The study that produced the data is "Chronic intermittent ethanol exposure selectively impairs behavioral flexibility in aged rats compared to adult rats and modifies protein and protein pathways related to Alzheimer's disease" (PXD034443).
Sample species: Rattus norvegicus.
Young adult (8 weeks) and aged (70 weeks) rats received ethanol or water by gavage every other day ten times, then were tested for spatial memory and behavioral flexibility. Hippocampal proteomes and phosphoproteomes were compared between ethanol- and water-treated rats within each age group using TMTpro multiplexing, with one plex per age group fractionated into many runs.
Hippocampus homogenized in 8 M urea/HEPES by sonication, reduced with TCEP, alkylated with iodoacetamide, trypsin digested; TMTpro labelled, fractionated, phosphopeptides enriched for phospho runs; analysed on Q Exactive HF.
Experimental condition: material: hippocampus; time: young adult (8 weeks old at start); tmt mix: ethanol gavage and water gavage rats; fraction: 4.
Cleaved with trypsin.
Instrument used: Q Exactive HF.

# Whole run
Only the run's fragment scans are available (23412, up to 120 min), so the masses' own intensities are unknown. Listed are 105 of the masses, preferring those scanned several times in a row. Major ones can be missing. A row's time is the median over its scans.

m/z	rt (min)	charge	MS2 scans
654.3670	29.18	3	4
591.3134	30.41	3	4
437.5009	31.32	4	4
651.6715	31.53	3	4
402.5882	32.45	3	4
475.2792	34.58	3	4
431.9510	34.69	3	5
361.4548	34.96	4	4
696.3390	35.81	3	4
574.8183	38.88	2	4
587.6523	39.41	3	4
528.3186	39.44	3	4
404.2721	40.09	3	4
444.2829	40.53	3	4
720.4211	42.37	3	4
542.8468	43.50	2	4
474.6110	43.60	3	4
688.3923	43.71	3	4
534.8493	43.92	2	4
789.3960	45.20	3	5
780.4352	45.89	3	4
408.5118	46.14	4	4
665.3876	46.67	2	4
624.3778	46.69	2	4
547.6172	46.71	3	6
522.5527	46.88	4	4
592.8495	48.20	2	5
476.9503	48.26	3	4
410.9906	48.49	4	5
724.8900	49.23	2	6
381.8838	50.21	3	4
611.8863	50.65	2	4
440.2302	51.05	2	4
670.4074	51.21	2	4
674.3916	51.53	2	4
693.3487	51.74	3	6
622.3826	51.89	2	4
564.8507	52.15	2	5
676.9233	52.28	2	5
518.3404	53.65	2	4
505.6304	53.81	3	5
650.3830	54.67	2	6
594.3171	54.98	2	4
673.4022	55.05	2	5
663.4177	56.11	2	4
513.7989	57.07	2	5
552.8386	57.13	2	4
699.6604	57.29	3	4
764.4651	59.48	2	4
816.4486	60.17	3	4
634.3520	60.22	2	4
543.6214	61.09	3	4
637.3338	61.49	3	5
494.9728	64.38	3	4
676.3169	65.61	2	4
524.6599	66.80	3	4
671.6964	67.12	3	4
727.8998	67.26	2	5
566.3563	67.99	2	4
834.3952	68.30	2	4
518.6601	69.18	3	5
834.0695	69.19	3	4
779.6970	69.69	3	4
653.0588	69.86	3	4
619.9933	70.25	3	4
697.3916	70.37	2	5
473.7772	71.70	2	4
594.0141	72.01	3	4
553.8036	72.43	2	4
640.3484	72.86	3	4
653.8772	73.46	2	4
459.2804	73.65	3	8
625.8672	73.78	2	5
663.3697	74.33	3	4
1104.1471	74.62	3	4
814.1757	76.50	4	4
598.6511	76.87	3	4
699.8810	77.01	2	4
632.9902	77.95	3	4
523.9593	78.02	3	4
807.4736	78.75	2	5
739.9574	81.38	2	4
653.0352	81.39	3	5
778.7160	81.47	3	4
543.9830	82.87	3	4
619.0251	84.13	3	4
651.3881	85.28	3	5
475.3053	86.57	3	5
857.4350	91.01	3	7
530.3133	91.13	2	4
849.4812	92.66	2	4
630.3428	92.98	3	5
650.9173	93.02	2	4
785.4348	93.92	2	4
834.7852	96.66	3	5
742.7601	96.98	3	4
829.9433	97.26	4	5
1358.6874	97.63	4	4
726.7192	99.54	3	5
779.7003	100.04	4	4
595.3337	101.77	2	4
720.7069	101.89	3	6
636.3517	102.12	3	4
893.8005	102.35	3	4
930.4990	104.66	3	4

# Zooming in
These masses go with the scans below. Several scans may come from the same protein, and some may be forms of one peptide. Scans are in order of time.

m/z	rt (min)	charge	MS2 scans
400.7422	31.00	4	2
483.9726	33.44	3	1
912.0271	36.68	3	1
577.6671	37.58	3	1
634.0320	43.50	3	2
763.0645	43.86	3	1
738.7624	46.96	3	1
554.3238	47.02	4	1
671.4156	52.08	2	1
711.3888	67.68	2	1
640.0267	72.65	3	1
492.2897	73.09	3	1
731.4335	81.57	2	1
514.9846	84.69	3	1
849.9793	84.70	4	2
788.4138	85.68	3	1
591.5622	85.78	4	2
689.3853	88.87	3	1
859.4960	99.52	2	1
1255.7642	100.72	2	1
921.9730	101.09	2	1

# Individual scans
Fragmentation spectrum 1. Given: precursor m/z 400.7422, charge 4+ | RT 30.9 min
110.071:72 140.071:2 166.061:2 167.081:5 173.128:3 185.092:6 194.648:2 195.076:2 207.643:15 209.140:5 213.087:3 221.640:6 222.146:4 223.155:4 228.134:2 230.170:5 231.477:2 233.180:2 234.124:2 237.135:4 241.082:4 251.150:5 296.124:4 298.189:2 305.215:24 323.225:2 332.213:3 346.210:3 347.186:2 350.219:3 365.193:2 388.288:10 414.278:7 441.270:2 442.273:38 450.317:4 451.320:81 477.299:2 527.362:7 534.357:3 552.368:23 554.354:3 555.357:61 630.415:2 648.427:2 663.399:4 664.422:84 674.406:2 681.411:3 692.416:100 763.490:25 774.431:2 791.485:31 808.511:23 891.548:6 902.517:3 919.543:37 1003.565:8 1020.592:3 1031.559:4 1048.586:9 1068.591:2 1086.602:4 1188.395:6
Peak identities: y1 = 451.32 | y2 = 552.37 | y3 = 681.41 | b1 = 442.27 | b1 2+ = 221.64 | b2 = 555.36 | b3 = 692.42 | b3 3+ = 231.48 | b4 = 791.49 | b5 = 919.54 | b6 = 1048.59 | y2-H2O = 534.36 | y3-H2O = 663.40 | b3-H2O = 674.41 | b5-NH3 = 902.52 | b6-NH3 = 1031.56 | a1 = 414.28 | a2 = 527.36 | a3 = 664.42 | a4 = 763.49 | a5 = 891.55 | a6 = 1020.59 | int(HV-CO) = 209.14 | int(LH-CO) = 223.16 | int(VQ) = 228.13 | int(HV) = 237.14 | int(LH) = 251.15 | int(LHV) = 350.22 | int(HVQ) = 365.19 | imm. H = 110.07 | cleaved tag = 305.22
Interpretation: [TMTpro]-HLHVQETK[TMTpro]
Confidence: 0.99
From: RAF proto-oncogene serine/threonine-protein kinase (Raf1, P11345)

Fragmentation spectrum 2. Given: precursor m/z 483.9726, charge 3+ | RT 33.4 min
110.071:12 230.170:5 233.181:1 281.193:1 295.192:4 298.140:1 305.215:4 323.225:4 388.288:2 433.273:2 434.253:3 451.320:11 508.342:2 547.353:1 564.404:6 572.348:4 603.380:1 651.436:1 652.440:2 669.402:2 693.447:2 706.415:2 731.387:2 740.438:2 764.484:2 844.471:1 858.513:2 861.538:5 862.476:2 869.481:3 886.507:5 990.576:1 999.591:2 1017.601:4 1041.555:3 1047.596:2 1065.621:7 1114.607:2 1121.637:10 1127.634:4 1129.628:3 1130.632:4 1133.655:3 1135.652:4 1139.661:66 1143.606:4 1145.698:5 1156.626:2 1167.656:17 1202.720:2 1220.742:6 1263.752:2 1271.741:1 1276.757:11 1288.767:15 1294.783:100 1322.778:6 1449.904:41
Peak identities: y1 = 451.32 | y2 = 564.40 | y3 = 693.45 | y4 = 764.48 | y5 = 861.54 | b1 = 433.27 | b2 2+ = 295.19 | b5 = 886.51 | b6 = 999.59 | b2-NH3 = 572.35 | b3-NH3 = 669.40 | b4-NH3 = 740.44 | b5-NH3 = 869.48 | a5 = 858.51 | parent = 1449.90 | cleaved tag = 305.22
Interpretation: [TMTpro]-QRPAEIK[TMTpro]
Confidence: 0.90
From: Keratin, type I cytoskeletal 14 (KRT14, P02533, Homo sapiens) (or a close relative), a common contaminant

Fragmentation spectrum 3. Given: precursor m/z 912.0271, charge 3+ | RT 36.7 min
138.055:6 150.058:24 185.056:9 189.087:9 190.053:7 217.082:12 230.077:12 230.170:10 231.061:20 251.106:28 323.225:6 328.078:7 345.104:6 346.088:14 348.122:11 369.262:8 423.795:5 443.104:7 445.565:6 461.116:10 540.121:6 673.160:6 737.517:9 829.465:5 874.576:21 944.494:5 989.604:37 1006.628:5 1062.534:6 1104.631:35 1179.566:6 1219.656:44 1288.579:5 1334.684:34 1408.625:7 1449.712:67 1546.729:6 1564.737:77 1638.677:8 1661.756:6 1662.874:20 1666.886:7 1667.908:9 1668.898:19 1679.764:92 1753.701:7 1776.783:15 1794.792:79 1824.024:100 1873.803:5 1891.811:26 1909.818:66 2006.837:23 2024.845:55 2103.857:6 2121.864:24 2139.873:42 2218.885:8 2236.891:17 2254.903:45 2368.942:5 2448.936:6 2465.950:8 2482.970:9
Peak identities: y1 = 150.06 | y2 = 251.11 | b1 = 737.52 | b1 2+ = 369.26 | b2 = 874.58 | b3 = 989.60 | b4 = 1104.63 | b5 = 1219.66 | b6 = 1334.68 | b7 = 1449.71 | b8 = 1564.74 | b9 = 1679.76 | b10 = 1794.79 | b11 = 1909.82 | b12 = 2024.85 | b13 = 2139.87 | b14 = 2254.90 | b15 = 2368.94 | y3-H2O = 348.12 | b8-H2O = 1546.73 | b9-H2O = 1661.76 | b10-H2O = 1776.78 | b11-H2O = 1891.81 | b12-H2O = 2006.84 | b13-H2O = 2121.86 | b14-H2O = 2236.89 | b16-H2O = 2465.95 | int(DT-CO) = 189.09 | int(DT) = 217.08 | int(DN) = 230.08 | int(DD) = 231.06 | int(DDN) = 345.10 | int(DDD) = 346.09 | int(DDDD) = 461.12
Interpretation: [TMTpro]-K[TMTpro]HDDDDDDDDDDDDNDTM
Confidence: 0.99
From: Transcription initiation factor TFIID subunit 9B (Taf9b, Q62880)

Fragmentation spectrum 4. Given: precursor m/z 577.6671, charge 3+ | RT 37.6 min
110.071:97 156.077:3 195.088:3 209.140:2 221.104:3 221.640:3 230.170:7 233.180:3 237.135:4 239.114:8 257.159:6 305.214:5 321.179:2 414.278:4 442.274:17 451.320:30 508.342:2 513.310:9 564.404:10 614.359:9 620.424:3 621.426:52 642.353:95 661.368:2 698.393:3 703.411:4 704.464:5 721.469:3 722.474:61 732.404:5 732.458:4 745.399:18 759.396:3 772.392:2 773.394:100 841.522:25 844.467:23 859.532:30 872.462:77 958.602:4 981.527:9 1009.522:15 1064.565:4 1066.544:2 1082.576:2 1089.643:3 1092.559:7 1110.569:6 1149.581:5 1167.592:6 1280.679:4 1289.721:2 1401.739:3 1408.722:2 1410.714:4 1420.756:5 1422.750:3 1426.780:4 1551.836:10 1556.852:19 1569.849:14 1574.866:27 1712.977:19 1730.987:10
Peak identities: y1 = 451.32 | y2 = 564.40 | y3 = 621.43 | y4 = 722.47 | y5 = 859.53 | y6 = 958.60 | y7 = 1089.64 | y9 = 1289.72 | b1 = 442.27 | b1 2+ = 221.64 | b2 = 513.31 | b2 2+ = 257.16 | b3 = 642.35 | b4 = 773.39 | b5 = 872.46 | b6 = 1009.52 | b7 = 1110.57 | b8 = 1167.59 | b9 = 1280.68 | y4-H2O = 704.46 | y5-H2O = 841.52 | b7-H2O = 1092.56 | b8-H2O = 1149.58 | a1 = 414.28 | a3 = 614.36 | a4 = 745.40 | a5 = 844.47 | a6 = 981.53 | a7 = 1082.58 | parent = 1730.99 | int(VH-CO) = 209.14 | int(HT-H2O) = 221.10 | int(VH) = 237.14 | int(HT) = 239.11 | imm. H = 110.07 | cleaved tag = 305.21
Interpretation: [TMTpro]-HAEMVHTGLK[TMTpro]
Confidence: 0.99
From: Adenylyl cyclase-associated protein 1 (Cap1, Q08163)

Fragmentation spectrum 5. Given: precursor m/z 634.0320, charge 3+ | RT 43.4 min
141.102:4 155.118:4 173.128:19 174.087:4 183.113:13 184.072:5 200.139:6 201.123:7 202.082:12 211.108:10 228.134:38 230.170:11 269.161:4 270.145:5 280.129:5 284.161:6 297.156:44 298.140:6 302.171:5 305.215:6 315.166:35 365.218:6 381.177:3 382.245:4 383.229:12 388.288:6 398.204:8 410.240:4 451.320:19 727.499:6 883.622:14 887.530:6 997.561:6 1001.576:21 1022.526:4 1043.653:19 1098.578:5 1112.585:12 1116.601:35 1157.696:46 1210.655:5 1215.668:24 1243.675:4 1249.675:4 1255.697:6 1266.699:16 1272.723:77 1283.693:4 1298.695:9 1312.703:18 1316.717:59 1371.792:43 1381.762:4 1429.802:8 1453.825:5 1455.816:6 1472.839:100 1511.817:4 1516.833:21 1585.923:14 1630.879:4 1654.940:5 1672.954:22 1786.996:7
Peak identities: y1 = 451.32 | y2 = 883.62 | y3 = 1043.65 | y4 = 1157.70 | y5 = 1272.72 | y6 = 1371.79 | y7 = 1472.84 | y8 = 1585.92 | y9 = 1672.95 | y10 = 1787.00 | b2 = 228.13 | b3 = 315.17 | y5-NH3 = 1255.70 | y7-NH3 = 1455.82 | y9-H2O = 1654.94 | b2-NH3 = 211.11 | b3-H2O = 297.16 | b3-NH3 = 298.14 | b4-H2O = 410.24 | a2 = 200.14 | int(SI-CO) = 173.13 | int(NS-CO) = 174.09 | int(SI-H2O) = 183.11 | int(NS-H2O) = 184.07 | int(SI) = 201.12 | int(NS) = 202.08 | int(SIT-H2O) = 284.16 | int(SIT) = 302.17 | cleaved tag = 305.22
Interpretation: INSITVDNC[Carbamidomethyl]K[TMTpro]K[TMTpro]
Confidence: 0.99
From: Adenylyl cyclase-associated protein 1 (Cap1, Q08163)

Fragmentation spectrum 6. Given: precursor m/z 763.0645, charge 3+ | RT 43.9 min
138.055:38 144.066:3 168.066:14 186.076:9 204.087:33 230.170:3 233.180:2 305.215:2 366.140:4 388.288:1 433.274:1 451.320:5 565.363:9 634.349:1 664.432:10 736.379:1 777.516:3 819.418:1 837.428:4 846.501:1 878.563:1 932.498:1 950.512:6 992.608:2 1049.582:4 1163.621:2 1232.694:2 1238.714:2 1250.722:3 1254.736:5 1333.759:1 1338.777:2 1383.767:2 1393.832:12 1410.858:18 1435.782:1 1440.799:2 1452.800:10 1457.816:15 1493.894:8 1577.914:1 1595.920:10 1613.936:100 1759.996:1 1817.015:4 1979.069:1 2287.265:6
Peak identities: y1 = 451.32 | y2 = 565.36 | y3 = 664.43 | y4 = 777.52 | y5 = 878.56 | y6 = 992.61 | b3 = 634.35 | b5 = 846.50 | HexNAc fragment = 138.06 | HexNAc fragment = 144.07 | HexNAc-2H2O = 168.07 | HexNAc-H2O = 186.08 | HexNAc = 204.09 | HexHexNAc = 366.14 | Y0 = 1410.86 | Y1 = 1613.94 | Y1+Fuc = 1760.00 | Y2 = 1817.02 | Y3 = 1979.07 | cleaved tag = 305.22
Interpretation: [TMTpro]-N[Glycan:HexNAc2Hex2Fuc1]NTIVNK[TMTpro]
Confidence: 0.90
From: Lysosomal alpha-glucosidase (Gaa, Q6P7A9)

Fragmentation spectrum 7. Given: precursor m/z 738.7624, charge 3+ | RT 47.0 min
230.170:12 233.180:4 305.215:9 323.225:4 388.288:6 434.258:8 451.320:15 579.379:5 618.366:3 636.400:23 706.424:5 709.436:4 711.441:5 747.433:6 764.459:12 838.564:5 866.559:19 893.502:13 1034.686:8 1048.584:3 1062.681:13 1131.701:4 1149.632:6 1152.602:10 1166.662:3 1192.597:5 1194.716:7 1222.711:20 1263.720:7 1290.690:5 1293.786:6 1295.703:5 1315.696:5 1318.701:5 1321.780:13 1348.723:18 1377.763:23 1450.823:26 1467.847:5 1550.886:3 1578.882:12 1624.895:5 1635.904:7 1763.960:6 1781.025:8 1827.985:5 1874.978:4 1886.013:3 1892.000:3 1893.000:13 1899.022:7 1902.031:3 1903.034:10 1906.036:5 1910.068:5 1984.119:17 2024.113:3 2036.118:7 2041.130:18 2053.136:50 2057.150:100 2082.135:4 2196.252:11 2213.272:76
Peak identities: y1 = 451.32 | y2 = 579.38 | y3 = 636.40 | y4 = 764.46 | y5 = 893.50 | y7 = 1152.60 | y9 = 1348.72 | y10 = 1781.03 | b1 = 434.26 | b2 = 866.56 | b4 = 1062.68 | b5 = 1222.71 | b6 = 1321.78 | b7 = 1450.82 | b8 = 1578.88 | b9 = 1635.90 | b10 = 1763.96 | y4-NH3 = 747.43 | a2 = 838.56 | a4 = 1034.69 | a5 = 1194.72 | a6 = 1293.79 | a8 = 1550.89 | cleaved tag = 305.22
Interpretation: [TMTpro]-EK[TMTpro]PVC[Carbamidomethyl]VEQGQK[TMTpro]
Confidence: 0.99
From: Rho-related GTP-binding protein RhoQ (Rhoq, Q9JJL4)

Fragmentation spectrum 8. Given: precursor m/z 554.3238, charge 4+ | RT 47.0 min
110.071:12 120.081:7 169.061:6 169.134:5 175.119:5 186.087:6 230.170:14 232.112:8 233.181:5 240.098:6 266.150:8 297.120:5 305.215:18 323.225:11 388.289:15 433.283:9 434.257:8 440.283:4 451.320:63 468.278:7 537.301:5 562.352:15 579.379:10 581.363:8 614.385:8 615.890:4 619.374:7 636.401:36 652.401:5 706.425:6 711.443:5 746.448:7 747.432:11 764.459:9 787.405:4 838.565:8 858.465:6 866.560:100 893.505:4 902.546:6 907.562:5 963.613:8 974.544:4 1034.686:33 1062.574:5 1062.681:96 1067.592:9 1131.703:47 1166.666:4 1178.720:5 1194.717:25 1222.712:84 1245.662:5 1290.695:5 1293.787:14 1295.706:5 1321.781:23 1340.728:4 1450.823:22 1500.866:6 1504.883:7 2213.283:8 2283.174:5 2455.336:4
The same neutral mass as scan 7, in a different charge state and at about the same time. The peaks in common include scan 7's b5, b6, b7, y1, y2, y3, y4 and y5.
Peak identities: y1 = 451.32 | y2 = 579.38 | y3 = 636.40 | y4 = 764.46 | y5 = 893.51 | b1 = 434.26 | b2 = 866.56 | b3 = 963.61 | b4 = 1062.68 | b5 = 1222.71 | b6 = 1321.78 | b7 = 1450.82 | y2-NH3 = 562.35 | y3-NH3 = 619.37 | y4-H2O = 746.45 | y4-NH3 = 747.43 | a2 = 838.57 | a4 = 1034.69 | a5 = 1194.72 | a6 = 1293.79 | int(QG) = 186.09 | cleaved tag = 305.22
Interpretation: [TMTpro]-EK[TMTpro]PVC[Carbamidomethyl]VEQGQK[TMTpro]
Confidence: 0.99
From: Rho-related GTP-binding protein RhoQ (Rhoq, Q9JJL4)

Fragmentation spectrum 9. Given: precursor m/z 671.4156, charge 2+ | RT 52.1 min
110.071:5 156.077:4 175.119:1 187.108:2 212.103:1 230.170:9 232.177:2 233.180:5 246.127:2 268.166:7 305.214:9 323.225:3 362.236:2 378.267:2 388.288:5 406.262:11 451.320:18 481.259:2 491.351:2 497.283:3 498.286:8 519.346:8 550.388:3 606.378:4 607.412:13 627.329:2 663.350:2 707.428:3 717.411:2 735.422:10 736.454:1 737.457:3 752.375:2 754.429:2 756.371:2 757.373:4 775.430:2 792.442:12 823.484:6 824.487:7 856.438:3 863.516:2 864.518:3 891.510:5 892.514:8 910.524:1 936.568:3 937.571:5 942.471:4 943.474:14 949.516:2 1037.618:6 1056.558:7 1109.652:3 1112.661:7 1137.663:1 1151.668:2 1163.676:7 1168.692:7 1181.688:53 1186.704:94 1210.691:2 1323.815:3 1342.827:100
Peak identities: y1 = 451.32 | y2 = 550.39 | y3 = 607.41 | y4 = 736.45 | y5 = 823.48 | y6 = 936.57 | b1 = 406.26 | b2 = 519.35 | b3 = 606.38 | b4 = 735.42 | b5 = 792.44 | b6 = 891.51 | b4-H2O = 717.41 | a1 = 378.27 | a2 = 491.35 | a4 = 707.43 | a6 = 863.52 | cleaved tag = 305.21
Interpretation: [TMTpro]-TLSEGVK[TMTpro]
Confidence: 0.99
From: ATP-binding cassette, subfamily A (ABC1), member 8a (Abca8a, D3ZCF8)

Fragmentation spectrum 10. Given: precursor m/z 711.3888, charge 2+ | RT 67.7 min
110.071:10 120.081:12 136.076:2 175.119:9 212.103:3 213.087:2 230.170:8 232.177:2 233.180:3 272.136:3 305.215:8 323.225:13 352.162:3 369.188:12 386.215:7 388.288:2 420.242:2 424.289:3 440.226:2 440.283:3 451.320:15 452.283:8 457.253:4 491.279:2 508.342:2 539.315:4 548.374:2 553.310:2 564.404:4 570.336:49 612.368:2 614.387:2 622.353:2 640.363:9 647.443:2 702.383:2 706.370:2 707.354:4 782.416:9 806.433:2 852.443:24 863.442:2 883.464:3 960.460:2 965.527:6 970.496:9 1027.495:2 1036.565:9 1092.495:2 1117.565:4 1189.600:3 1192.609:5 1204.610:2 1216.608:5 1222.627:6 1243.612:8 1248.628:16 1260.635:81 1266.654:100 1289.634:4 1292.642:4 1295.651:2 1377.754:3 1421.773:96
Peak identities: y1 = 175.12 | y3 = 386.22 | y4 = 457.25 | y5 = 570.34 | y7 = 782.42 | y8 = 883.46 | y9 = 970.50 | b1 = 452.28 | b2 = 539.32 | b3 = 640.36 | b5 = 852.44 | b6 = 965.53 | b7 = 1036.57 | y2-NH3 = 272.14 | y3-NH3 = 369.19 | y4-NH3 = 440.23 | y5-NH3 = 553.31 | b3-H2O = 622.35 | a1 = 424.29 | a3 = 612.37 | parent-H2O 2+ = 702.38 | parent = 1421.77 | imm. F = 120.08 | cleaved tag = 305.22
Interpretation: [TMTpro]-FSTPDLAPNR
Confidence: 0.99
From: Nucleus accumbens-associated protein 1 (Nacc1, O35260)

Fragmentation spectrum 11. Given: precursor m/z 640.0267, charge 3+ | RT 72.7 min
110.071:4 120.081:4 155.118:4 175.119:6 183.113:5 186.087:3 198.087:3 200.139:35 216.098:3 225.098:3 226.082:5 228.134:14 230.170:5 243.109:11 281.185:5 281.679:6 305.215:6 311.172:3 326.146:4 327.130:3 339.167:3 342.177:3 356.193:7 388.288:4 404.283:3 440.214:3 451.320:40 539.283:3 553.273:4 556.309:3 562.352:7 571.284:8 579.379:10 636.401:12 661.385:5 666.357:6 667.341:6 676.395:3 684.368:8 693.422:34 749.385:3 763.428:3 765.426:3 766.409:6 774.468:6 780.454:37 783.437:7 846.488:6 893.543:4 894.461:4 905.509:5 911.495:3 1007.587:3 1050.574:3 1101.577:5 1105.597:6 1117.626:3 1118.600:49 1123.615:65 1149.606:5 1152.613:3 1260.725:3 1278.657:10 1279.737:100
Peak identities: y1 = 451.32 | y2 = 579.38 | y3 = 636.40 | y4 = 693.42 | y5 = 780.45 | y6 = 893.54 | y7 = 1007.59 | b2 = 228.13 | b3 = 356.19 | b5 = 571.28 | b6 = 684.37 | b7 = 783.44 | b8 = 911.50 | y2-NH3 = 562.35 | y2-NH3 2+ = 281.68 | y4-NH3 = 676.40 | y5-NH3 = 763.43 | y8-H2O = 1117.63 | b3-NH3 = 339.17 | b5-H2O = 553.27 | b6-H2O = 666.36 | b6-NH3 = 667.34 | b7-H2O = 765.43 | b7-NH3 = 766.41 | b8-NH3 = 894.46 | a2 = 200.14 | int(GQ) = 186.09 | int(NT-H2O) = 198.09 | int(NT) = 216.10 | int(QN) = 243.11 | int(VQN) = 342.18 | cleaved tag = 305.22
Interpretation: NIQNTLVQNLSGGQK[TMTpro]
Confidence: 0.99
From: ATP-binding cassette, subfamily A (ABC1), member 8a (Abca8a, D3ZCF8)

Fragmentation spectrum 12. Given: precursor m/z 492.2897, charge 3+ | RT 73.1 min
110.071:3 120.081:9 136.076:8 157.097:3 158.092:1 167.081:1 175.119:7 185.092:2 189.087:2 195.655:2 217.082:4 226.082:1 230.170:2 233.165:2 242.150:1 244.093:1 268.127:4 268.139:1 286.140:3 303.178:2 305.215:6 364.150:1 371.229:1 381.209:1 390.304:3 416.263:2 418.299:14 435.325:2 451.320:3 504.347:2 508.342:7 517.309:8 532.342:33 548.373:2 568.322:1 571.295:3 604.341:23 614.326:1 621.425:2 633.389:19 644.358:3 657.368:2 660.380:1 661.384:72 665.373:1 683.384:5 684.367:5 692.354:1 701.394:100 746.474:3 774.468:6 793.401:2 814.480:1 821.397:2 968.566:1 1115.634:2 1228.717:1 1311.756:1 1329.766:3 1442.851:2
Peak identities: y1 = 175.12 | y2 = 303.18 | y3 = 416.26 | y4 = 517.31 | y5 = 604.34 | y6 = 701.39 | y7 = 814.48 | b1 = 418.30 | b2 = 532.34 | b3 = 661.38 | b4 = 774.47 | y1-NH3 = 158.09 | y6-H2O = 683.38 | y6-NH3 = 684.37 | b3-NH3 = 644.36 | a1 = 390.30 | a2 = 504.35 | a3 = 633.39 | a4 = 746.47 | int(PS-CO) = 157.10 | int(PS-H2O) = 167.08 | int(PS) = 185.09 | int(ST) = 189.09 | int(NE-H2O) = 226.08 | int(LQ) = 242.15 | int(NE) = 244.09 | int(PST-H2O) = 268.13 | int(PST) = 286.14 | cleaved tag = 305.22
Interpretation: [TMTpro]-LNELPSTLQR
Confidence: 0.99
From: Numb-like protein (Numbl, A1L1I3)

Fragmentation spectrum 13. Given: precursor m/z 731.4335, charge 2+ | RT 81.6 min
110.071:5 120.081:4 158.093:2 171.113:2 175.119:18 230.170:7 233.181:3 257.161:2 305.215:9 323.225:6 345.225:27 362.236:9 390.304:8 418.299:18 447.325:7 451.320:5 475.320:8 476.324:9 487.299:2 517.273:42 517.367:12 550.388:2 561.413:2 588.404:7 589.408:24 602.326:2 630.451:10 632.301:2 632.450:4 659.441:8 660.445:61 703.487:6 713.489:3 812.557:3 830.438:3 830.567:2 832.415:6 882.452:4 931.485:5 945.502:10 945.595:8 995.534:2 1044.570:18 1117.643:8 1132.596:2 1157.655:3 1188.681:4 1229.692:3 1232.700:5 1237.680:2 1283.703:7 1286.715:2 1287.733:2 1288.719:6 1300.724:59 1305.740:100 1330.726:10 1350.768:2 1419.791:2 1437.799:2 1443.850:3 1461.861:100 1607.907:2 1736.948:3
Peak identities: y1 = 175.12 | y3 = 345.23 | y5 = 517.27 | y6 = 632.30 | y8 = 832.42 | y9 = 945.50 | y10 = 1044.57 | b1 = 418.30 | b2 = 517.37 | b3 = 630.45 | b5 = 830.57 | b6 = 945.60 | b8 = 1117.64 | b9 = 1188.68 | y1-NH3 = 158.09 | y2-NH3 = 257.16 | b4-H2O = 713.49 | b5-H2O = 812.56 | a1 = 390.30 | parent = 1461.86 | cleaved tag = 305.22
Interpretation: [TMTpro]-IVLTVDGDAVR
Confidence: 0.99
From: Basement membrane-specific heparan sulfate proteoglycan core protein (Lama1, D4A409)

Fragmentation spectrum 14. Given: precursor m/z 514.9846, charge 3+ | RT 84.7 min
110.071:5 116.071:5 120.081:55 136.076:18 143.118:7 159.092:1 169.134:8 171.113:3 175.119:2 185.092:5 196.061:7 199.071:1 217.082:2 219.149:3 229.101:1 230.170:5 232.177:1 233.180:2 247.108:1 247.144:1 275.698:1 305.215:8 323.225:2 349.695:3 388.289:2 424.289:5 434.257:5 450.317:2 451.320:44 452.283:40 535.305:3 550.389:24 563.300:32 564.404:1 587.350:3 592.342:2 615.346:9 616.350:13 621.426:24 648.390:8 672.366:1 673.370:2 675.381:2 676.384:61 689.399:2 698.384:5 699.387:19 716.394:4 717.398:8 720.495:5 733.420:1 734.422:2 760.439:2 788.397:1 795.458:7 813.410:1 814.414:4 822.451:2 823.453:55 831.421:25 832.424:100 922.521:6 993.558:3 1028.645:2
Peak identities: y1 = 451.32 | y2 = 550.39 | y2 2+ = 275.70 | y3 = 621.43 | y4 = 720.50 | b1 = 434.26 | b2 = 563.30 | b3 = 676.38 | b4 = 823.45 | b5 = 922.52 | b6 = 993.56 | a2 = 535.31 | a3 = 648.39 | a4 = 795.46 | int(VA-CO) = 143.12 | int(VA) = 171.11 | int(FV-CO) = 219.15 | int(FV) = 247.14 | imm. F = 120.08 | cleaved tag = 305.22
Interpretation: [TMTpro]-EEIFVAVK[TMTpro]
Confidence: 0.99
From: Beta 3-glucosyltransferase (B3glct, A0ABK0LW29)

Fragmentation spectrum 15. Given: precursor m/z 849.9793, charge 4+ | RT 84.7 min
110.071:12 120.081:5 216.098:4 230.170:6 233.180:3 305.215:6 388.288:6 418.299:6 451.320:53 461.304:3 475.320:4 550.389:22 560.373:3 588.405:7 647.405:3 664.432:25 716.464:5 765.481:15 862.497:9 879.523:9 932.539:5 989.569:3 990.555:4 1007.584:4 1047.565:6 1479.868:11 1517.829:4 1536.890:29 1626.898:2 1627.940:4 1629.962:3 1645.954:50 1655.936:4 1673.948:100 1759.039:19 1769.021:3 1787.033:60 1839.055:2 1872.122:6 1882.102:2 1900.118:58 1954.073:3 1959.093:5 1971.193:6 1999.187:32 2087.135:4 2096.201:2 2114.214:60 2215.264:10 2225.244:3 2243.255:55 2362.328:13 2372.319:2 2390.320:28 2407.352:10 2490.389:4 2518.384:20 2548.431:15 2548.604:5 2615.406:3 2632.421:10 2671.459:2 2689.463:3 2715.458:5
Peak identities: y1 = 451.32 | y2 = 550.39 | y3 = 664.43 | y4 = 765.48 | y5 = 879.52 | y6 = 1007.58 | b1 = 418.30 | b2 = 475.32 | b3 = 588.41 | b4 = 716.46 | b6 = 932.54 | b7 = 1047.57 | b8 = 1479.87 | b9 = 1536.89 | b10 = 1673.95 | b11 = 1787.03 | b12 = 1900.12 | b13 = 1999.19 | b14 = 2114.21 | b15 = 2243.26 | b16 = 2390.32 | b17 = 2518.38 | b18 = 2632.42 | y3-NH3 = 647.41 | y6-H2O = 989.57 | y6-NH3 = 990.56 | b10-H2O = 1655.94 | b11-H2O = 1769.02 | b12-H2O = 1882.10 | b14-H2O = 2096.20 | b15-H2O = 2225.24 | b16-H2O = 2372.32 | b18-NH3 = 2615.41 | b19-H2O = 2715.46 | a10 = 1645.95 | a11 = 1759.04 | a12 = 1872.12 | a13 = 1971.19 | a15 = 2215.26 | a16 = 2362.33 | a17 = 2490.39 | int(NT) = 216.10 | imm. H = 110.07 | imm. F = 120.08 | cleaved tag = 305.22
Interpretation: [TMTpro]-LGIQTDDK[TMTpro]GHILVDEFQNTNVK[TMTpro]
Confidence: 0.99
From: Glutathione reductase (Gsr, P70619)

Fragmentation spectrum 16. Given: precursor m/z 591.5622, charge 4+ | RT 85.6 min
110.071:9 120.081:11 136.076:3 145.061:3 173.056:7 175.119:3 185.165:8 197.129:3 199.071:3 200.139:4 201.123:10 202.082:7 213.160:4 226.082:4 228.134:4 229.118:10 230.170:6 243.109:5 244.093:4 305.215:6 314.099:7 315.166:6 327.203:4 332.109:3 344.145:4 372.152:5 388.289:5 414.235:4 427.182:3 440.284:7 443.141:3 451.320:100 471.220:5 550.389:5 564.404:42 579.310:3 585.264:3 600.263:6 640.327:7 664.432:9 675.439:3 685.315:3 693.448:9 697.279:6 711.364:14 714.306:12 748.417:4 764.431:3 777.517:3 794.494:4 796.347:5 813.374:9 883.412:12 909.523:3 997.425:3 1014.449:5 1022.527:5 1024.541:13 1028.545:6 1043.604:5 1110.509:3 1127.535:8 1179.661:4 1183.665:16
Peak identities: y1 = 451.32 | y2 = 564.40 | y3 = 693.45 | y4 = 794.49 | y5 = 909.52 | y6 = 1024.54 | b2 = 229.12 | b4 = 471.22 | b5 = 600.26 | b6 = 714.31 | b7 = 813.37 | b9 = 1014.45 | b10 = 1127.54 | y3-H2O = 675.44 | b6-NH3 = 697.28 | b7-NH3 = 796.35 | b9-NH3 = 997.43 | b10-NH3 = 1110.51 | a2 = 201.12 | a3 = 315.17 | int(LV-CO) = 185.17 | int(NL-CO) = 200.14 | int(SN) = 202.08 | int(LV) = 213.16 | int(EN-H2O) = 226.08 | int(NL) = 228.13 | int(NQ) = 243.11 | int(EN) = 244.09 | int(DDT-H2O) = 314.10 | int(NLV) = 327.20 | int(DDT) = 332.11 | int(IDD) = 344.15 | int(ENQ) = 372.15 | int(VSNL) = 414.24 | int(NLVI) = 440.28 | cleaved tag = 305.22
Interpretation: VENQENVSNLVIDDTELK[TMTpro]
Confidence: 0.99
From: Adenylyl cyclase-associated protein 1 (Cap1, Q08163)

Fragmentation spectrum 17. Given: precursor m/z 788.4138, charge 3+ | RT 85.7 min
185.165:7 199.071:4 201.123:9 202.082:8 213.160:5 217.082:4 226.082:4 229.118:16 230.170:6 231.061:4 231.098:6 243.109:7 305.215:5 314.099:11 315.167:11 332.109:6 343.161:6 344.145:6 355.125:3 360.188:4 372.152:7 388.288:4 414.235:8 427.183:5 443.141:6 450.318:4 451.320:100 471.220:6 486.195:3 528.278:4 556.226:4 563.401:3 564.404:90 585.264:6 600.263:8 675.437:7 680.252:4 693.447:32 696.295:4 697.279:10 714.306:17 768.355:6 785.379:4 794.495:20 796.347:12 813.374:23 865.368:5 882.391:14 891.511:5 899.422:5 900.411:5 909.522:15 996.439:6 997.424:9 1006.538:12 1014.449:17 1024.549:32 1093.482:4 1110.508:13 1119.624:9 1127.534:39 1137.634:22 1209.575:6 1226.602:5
Same neutral mass as scan 16, at another charge and at about the same time. Recurring here: that scan's b9, b10, y1, y2, y3, y4, y5 and y6.
Peak identities: y1 = 451.32 | y2 = 564.40 | y3 = 693.45 | y4 = 794.50 | y5 = 909.52 | y6 = 1024.55 | y7 = 1137.63 | b2 = 229.12 | b3 = 343.16 | b4 = 471.22 | b5 = 600.26 | b6 = 714.31 | b7 = 813.37 | b8 = 900.41 | b9 = 1014.45 | b10 = 1127.53 | b11 = 1226.60 | y3-H2O = 675.44 | y5-H2O = 891.51 | y6-H2O = 1006.54 | y7-H2O = 1119.62 | b6-H2O = 696.30 | b6-NH3 = 697.28 | b7-NH3 = 796.35 | b8-H2O = 882.39 | b9-H2O = 996.44 | b9-NH3 = 997.42 | b10-NH3 = 1110.51 | b11-NH3 = 1209.58 | a2 = 201.12 | a3 = 315.17 | a7 = 785.38 | int(LV-CO) = 185.17 | int(DT-H2O) = 199.07 | int(SN) = 202.08 | int(LV) = 213.16 | int(DT) = 217.08 | int(DD) = 231.06 | int(TE) = 231.10 | int(NQ) = 243.11 | int(DDT-H2O) = 314.10 | int(DDT) = 332.11 | int(IDD) = 344.15 | int(ENQ) = 372.15 | int(VSNL) = 414.24 | int(NQEN) = 486.20 | cleaved tag = 305.22
Interpretation: VENQENVSNLVIDDTELK[TMTpro]
Confidence: 0.99
From: Adenylyl cyclase-associated protein 1 (Cap1, Q08163)

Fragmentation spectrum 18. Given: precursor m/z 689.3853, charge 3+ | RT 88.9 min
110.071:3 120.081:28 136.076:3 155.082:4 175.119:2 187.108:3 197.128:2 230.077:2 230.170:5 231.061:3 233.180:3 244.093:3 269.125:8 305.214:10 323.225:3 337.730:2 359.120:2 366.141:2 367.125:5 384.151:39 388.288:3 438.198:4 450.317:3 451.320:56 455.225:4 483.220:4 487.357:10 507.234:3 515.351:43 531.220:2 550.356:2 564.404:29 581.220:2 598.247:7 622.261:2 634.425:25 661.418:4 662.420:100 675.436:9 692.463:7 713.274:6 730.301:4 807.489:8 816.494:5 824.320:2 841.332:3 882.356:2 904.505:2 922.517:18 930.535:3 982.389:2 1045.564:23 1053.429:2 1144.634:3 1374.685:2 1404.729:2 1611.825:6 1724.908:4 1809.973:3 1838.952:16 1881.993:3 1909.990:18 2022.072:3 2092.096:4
Peak identities: y1 = 451.32 | y2 = 564.40 | y3 = 692.46 | y4 = 807.49 | y5 = 922.52 | y10 = 1404.73 | b2 = 515.35 | b3 = 662.42 | b5 = 816.49 | b6 = 930.54 | b7 = 1045.56 | b8 = 1144.63 | b10 = 1374.69 | y3-NH3 = 675.44 | y5-H2O = 904.51 | a2 = 487.36 | a3 = 634.43 | int(PG) = 155.08 | int(ND) = 230.08 | int(DD) = 231.06 | int(DQ) = 244.09 | int(PGN) = 269.13 | int(DDQ) = 359.12 | int(PGND) = 384.15 | int(PGNDV) = 483.22 | int(PGNDVD) = 598.25 | imm. F = 120.08 | cleaved tag = 305.21
Interpretation: [TMTpro]-PLFPGNDVDDQLK[TMTpro]
Confidence: 0.99
From: Cyclin-dependent kinase 5 (Cdk5, Q03114)

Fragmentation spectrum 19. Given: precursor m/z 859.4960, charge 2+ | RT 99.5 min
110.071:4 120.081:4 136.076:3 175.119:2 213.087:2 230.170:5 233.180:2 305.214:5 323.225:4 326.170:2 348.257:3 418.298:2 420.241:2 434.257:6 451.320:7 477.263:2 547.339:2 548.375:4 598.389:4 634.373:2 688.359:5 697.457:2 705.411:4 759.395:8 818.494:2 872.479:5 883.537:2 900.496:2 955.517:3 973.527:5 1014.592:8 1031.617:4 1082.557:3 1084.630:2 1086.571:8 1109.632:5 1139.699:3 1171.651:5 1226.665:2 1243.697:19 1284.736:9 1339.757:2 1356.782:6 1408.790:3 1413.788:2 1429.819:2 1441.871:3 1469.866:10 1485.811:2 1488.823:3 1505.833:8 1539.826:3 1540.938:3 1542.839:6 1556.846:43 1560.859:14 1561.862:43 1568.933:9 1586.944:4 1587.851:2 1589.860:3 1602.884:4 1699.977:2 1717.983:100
Peak identities: y8 = 900.50 | y11 = 1171.65 | y12 = 1284.74 | b1 = 434.26 | b2 = 547.34 | b3 = 634.37 | b4 = 705.41 | b5 = 818.49 | b7 = 1031.62 | b9 = 1243.70 | b10 = 1356.78 | b11 = 1469.87 | b12 = 1568.93 | b7-NH3 = 1014.59 | b9-NH3 = 1226.67 | b10-NH3 = 1339.76 | a11 = 1441.87 | a12 = 1540.94 | parent = 1717.98 | int(PDI) = 326.17 | cleaved tag = 305.21
Interpretation: [TMTpro]-ELSALGRPDILVM
Confidence: 0.99
From: Methylmalonyl-CoA mutase, mitochondrial (Mmut, D3ZKG1)

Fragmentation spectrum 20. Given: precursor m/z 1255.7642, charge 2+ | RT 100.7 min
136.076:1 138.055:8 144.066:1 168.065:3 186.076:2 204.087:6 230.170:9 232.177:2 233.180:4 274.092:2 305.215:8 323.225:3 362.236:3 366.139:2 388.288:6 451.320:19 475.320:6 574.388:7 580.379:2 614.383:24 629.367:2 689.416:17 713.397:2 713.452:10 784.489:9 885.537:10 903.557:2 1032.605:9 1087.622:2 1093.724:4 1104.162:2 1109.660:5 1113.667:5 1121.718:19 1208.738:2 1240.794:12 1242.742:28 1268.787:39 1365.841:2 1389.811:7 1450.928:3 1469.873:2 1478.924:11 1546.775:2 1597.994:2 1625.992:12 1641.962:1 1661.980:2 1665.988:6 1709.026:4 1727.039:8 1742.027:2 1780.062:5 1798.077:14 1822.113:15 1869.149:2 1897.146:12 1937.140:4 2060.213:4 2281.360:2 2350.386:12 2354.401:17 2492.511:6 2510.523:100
Peak identities: y1 = 451.32 | y2 = 614.38 | y3 = 713.45 | y4 = 784.49 | y5 = 885.54 | y6 = 1032.61 | y8 = 1242.74 | y9 = 1389.81 | y10 = 1822.11 | y11 = 1937.14 | b1 = 362.24 | b2 = 475.32 | b3 = 574.39 | b4 = 689.42 | b5 = 1121.72 | b6 = 1268.79 | b7 = 1365.84 | b8 = 1478.92 | b9 = 1625.99 | b10 = 1727.04 | b11 = 1798.08 | b12 = 1897.15 | b13 = 2060.21 | b10-H2O = 1709.03 | b11-H2O = 1780.06 | a5 = 1093.72 | a6 = 1240.79 | a8 = 1450.93 | a9 = 1597.99 | a12 = 1869.15 | parent = 2510.52 | int(K[TMTpro]F) = 580.38 | int(PLFTAV) = 629.37 | imm. Y = 136.08 | cleaved tag = 305.22
Interpretation: [TMTpro]-GLVDK[TMTpro]FPLFTAVYK[TMTpro]
Confidence: 0.99
From: Glycerol-3-phosphate dehydrogenase [NAD(+)], cytoplasmic (Gpd1, O35077)

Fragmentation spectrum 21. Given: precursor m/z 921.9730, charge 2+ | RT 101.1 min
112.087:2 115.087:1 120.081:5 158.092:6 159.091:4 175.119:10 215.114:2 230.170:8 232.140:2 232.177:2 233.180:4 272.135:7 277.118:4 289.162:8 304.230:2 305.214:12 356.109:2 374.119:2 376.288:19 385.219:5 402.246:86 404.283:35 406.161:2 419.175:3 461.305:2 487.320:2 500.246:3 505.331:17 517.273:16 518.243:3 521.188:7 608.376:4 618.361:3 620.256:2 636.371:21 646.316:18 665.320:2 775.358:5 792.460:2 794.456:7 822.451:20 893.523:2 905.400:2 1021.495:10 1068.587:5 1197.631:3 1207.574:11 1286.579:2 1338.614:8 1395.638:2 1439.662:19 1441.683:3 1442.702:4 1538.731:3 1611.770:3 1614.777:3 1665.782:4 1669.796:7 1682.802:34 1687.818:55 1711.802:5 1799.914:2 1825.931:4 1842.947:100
Peak identities: y1 = 175.12 | y2 = 232.14 | y3 = 289.16 | y4 = 402.25 | y5 = 517.27 | y6 = 646.32 | y7 = 775.36 | y9 = 1021.50 | y10 = 1207.57 | y11 = 1338.61 | y12 = 1439.66 | b1 = 404.28 | b2 = 505.33 | b3 = 636.37 | b4 = 822.45 | b6 = 1068.59 | b7 = 1197.63 | y1-NH3 = 158.09 | y2-NH3 = 215.11 | y3-NH3 = 272.14 | y4-NH3 = 385.22 | y5-NH3 = 500.25 | y8-NH3 = 905.40 | b2-H2O = 487.32 | b3-H2O = 618.36 | a1 = 376.29 | a3 = 608.38 | a4 = 794.46 | parent = 1842.95 | int(FE) = 277.12 | int(EED-H2O) = 356.11 | int(EED) = 374.12 | int(FEE) = 406.16 | int(TMW) = 419.18 | int(TMWV) = 518.24 | int(FEED) = 521.19 | imm. R-NH3 = 112.09 | imm. F = 120.08 | imm. W = 159.09 | cleaved tag = 305.21
Interpretation: [TMTpro]-VTMWVFEEDIGGR
Confidence: 0.99
From: Glycerol-3-phosphate dehydrogenase [NAD(+)], cytoplasmic (Gpd1, O35077)

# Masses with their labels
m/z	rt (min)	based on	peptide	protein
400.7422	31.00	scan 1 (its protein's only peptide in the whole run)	[TMTpro]-HLHVQETK[TMTpro]	Raf1 (rests on one peptide)
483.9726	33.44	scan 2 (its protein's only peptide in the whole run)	[TMTpro]-QRPAEIK[TMTpro]	KRT14 of Homo sapiens (or a close relative), a contaminant (rests on one peptide)
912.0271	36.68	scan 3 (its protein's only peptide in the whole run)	[TMTpro]-K[TMTpro]HDDDDDDDDDDDDNDTM	Taf9b (rests on one peptide)
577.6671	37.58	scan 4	[TMTpro]-HAEMVHTGLK[TMTpro]	Cap1
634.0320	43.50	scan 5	INSITVDNC[Carbamidomethyl]K[TMTpro]K[TMTpro]	Cap1
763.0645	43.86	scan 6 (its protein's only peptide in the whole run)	[TMTpro]-N[Glycan:HexNAc2Hex2Fuc1]NTIVNK[TMTpro]	Gaa (rests on one peptide)
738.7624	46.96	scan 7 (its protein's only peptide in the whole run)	[TMTpro]-EK[TMTpro]PVC[Carbamidomethyl]VEQGQK[TMTpro]	Rhoq (rests on one peptide)
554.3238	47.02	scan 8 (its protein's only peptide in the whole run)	[TMTpro]-EK[TMTpro]PVC[Carbamidomethyl]VEQGQK[TMTpro]	Rhoq (rests on one peptide)
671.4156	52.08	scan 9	[TMTpro]-TLSEGVK[TMTpro]	Abca8a
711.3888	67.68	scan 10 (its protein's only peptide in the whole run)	[TMTpro]-FSTPDLAPNR	Nacc1 (rests on one peptide)
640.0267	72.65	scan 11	NIQNTLVQNLSGGQK[TMTpro]	Abca8a
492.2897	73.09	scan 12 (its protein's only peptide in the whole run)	[TMTpro]-LNELPSTLQR	Numbl (rests on one peptide)
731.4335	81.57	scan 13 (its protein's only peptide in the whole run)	[TMTpro]-IVLTVDGDAVR	Lama1 (rests on one peptide)
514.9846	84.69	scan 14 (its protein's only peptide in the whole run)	[TMTpro]-EEIFVAVK[TMTpro]	B3glct (rests on one peptide)
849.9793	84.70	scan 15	[TMTpro]-LGIQTDDK[TMTpro]GHILVDEFQNTNVK[TMTpro]	Gsr
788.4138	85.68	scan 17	VENQENVSNLVIDDTELK[TMTpro]	Cap1
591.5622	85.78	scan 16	VENQENVSNLVIDDTELK[TMTpro]	Cap1
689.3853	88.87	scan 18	[TMTpro]-PLFPGNDVDDQLK[TMTpro]	Cdk5
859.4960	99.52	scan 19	[TMTpro]-ELSALGRPDILVM	Mmut
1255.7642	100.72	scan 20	[TMTpro]-GLVDK[TMTpro]FPLFTAVYK[TMTpro]	Gpd1
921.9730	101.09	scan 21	[TMTpro]-VTMWVFEEDIGGR	Gpd1

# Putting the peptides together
- Scans 4, 5, 16 and 17: 3 peptides of Adenylyl cyclase-associated protein 1 (Cap1, Q08163). These scans cover residues 71-80, 330-347 and 366-376 of its 474 residues.
- Scans 9 and 11: 2 peptides of ATP-binding cassette, subfamily A (ABC1), member 8a (Abca8a, D3ZCF8). These scans cover residues 612-626 and 1420-1426 of its 1624 residues.
- Scans 20 and 21: 2 peptides of Glycerol-3-phosphate dehydrogenase [NAD(+)], cytoplasmic (Gpd1, O35077). These scans cover residues 36-48 and 314-327 of its 349 residues.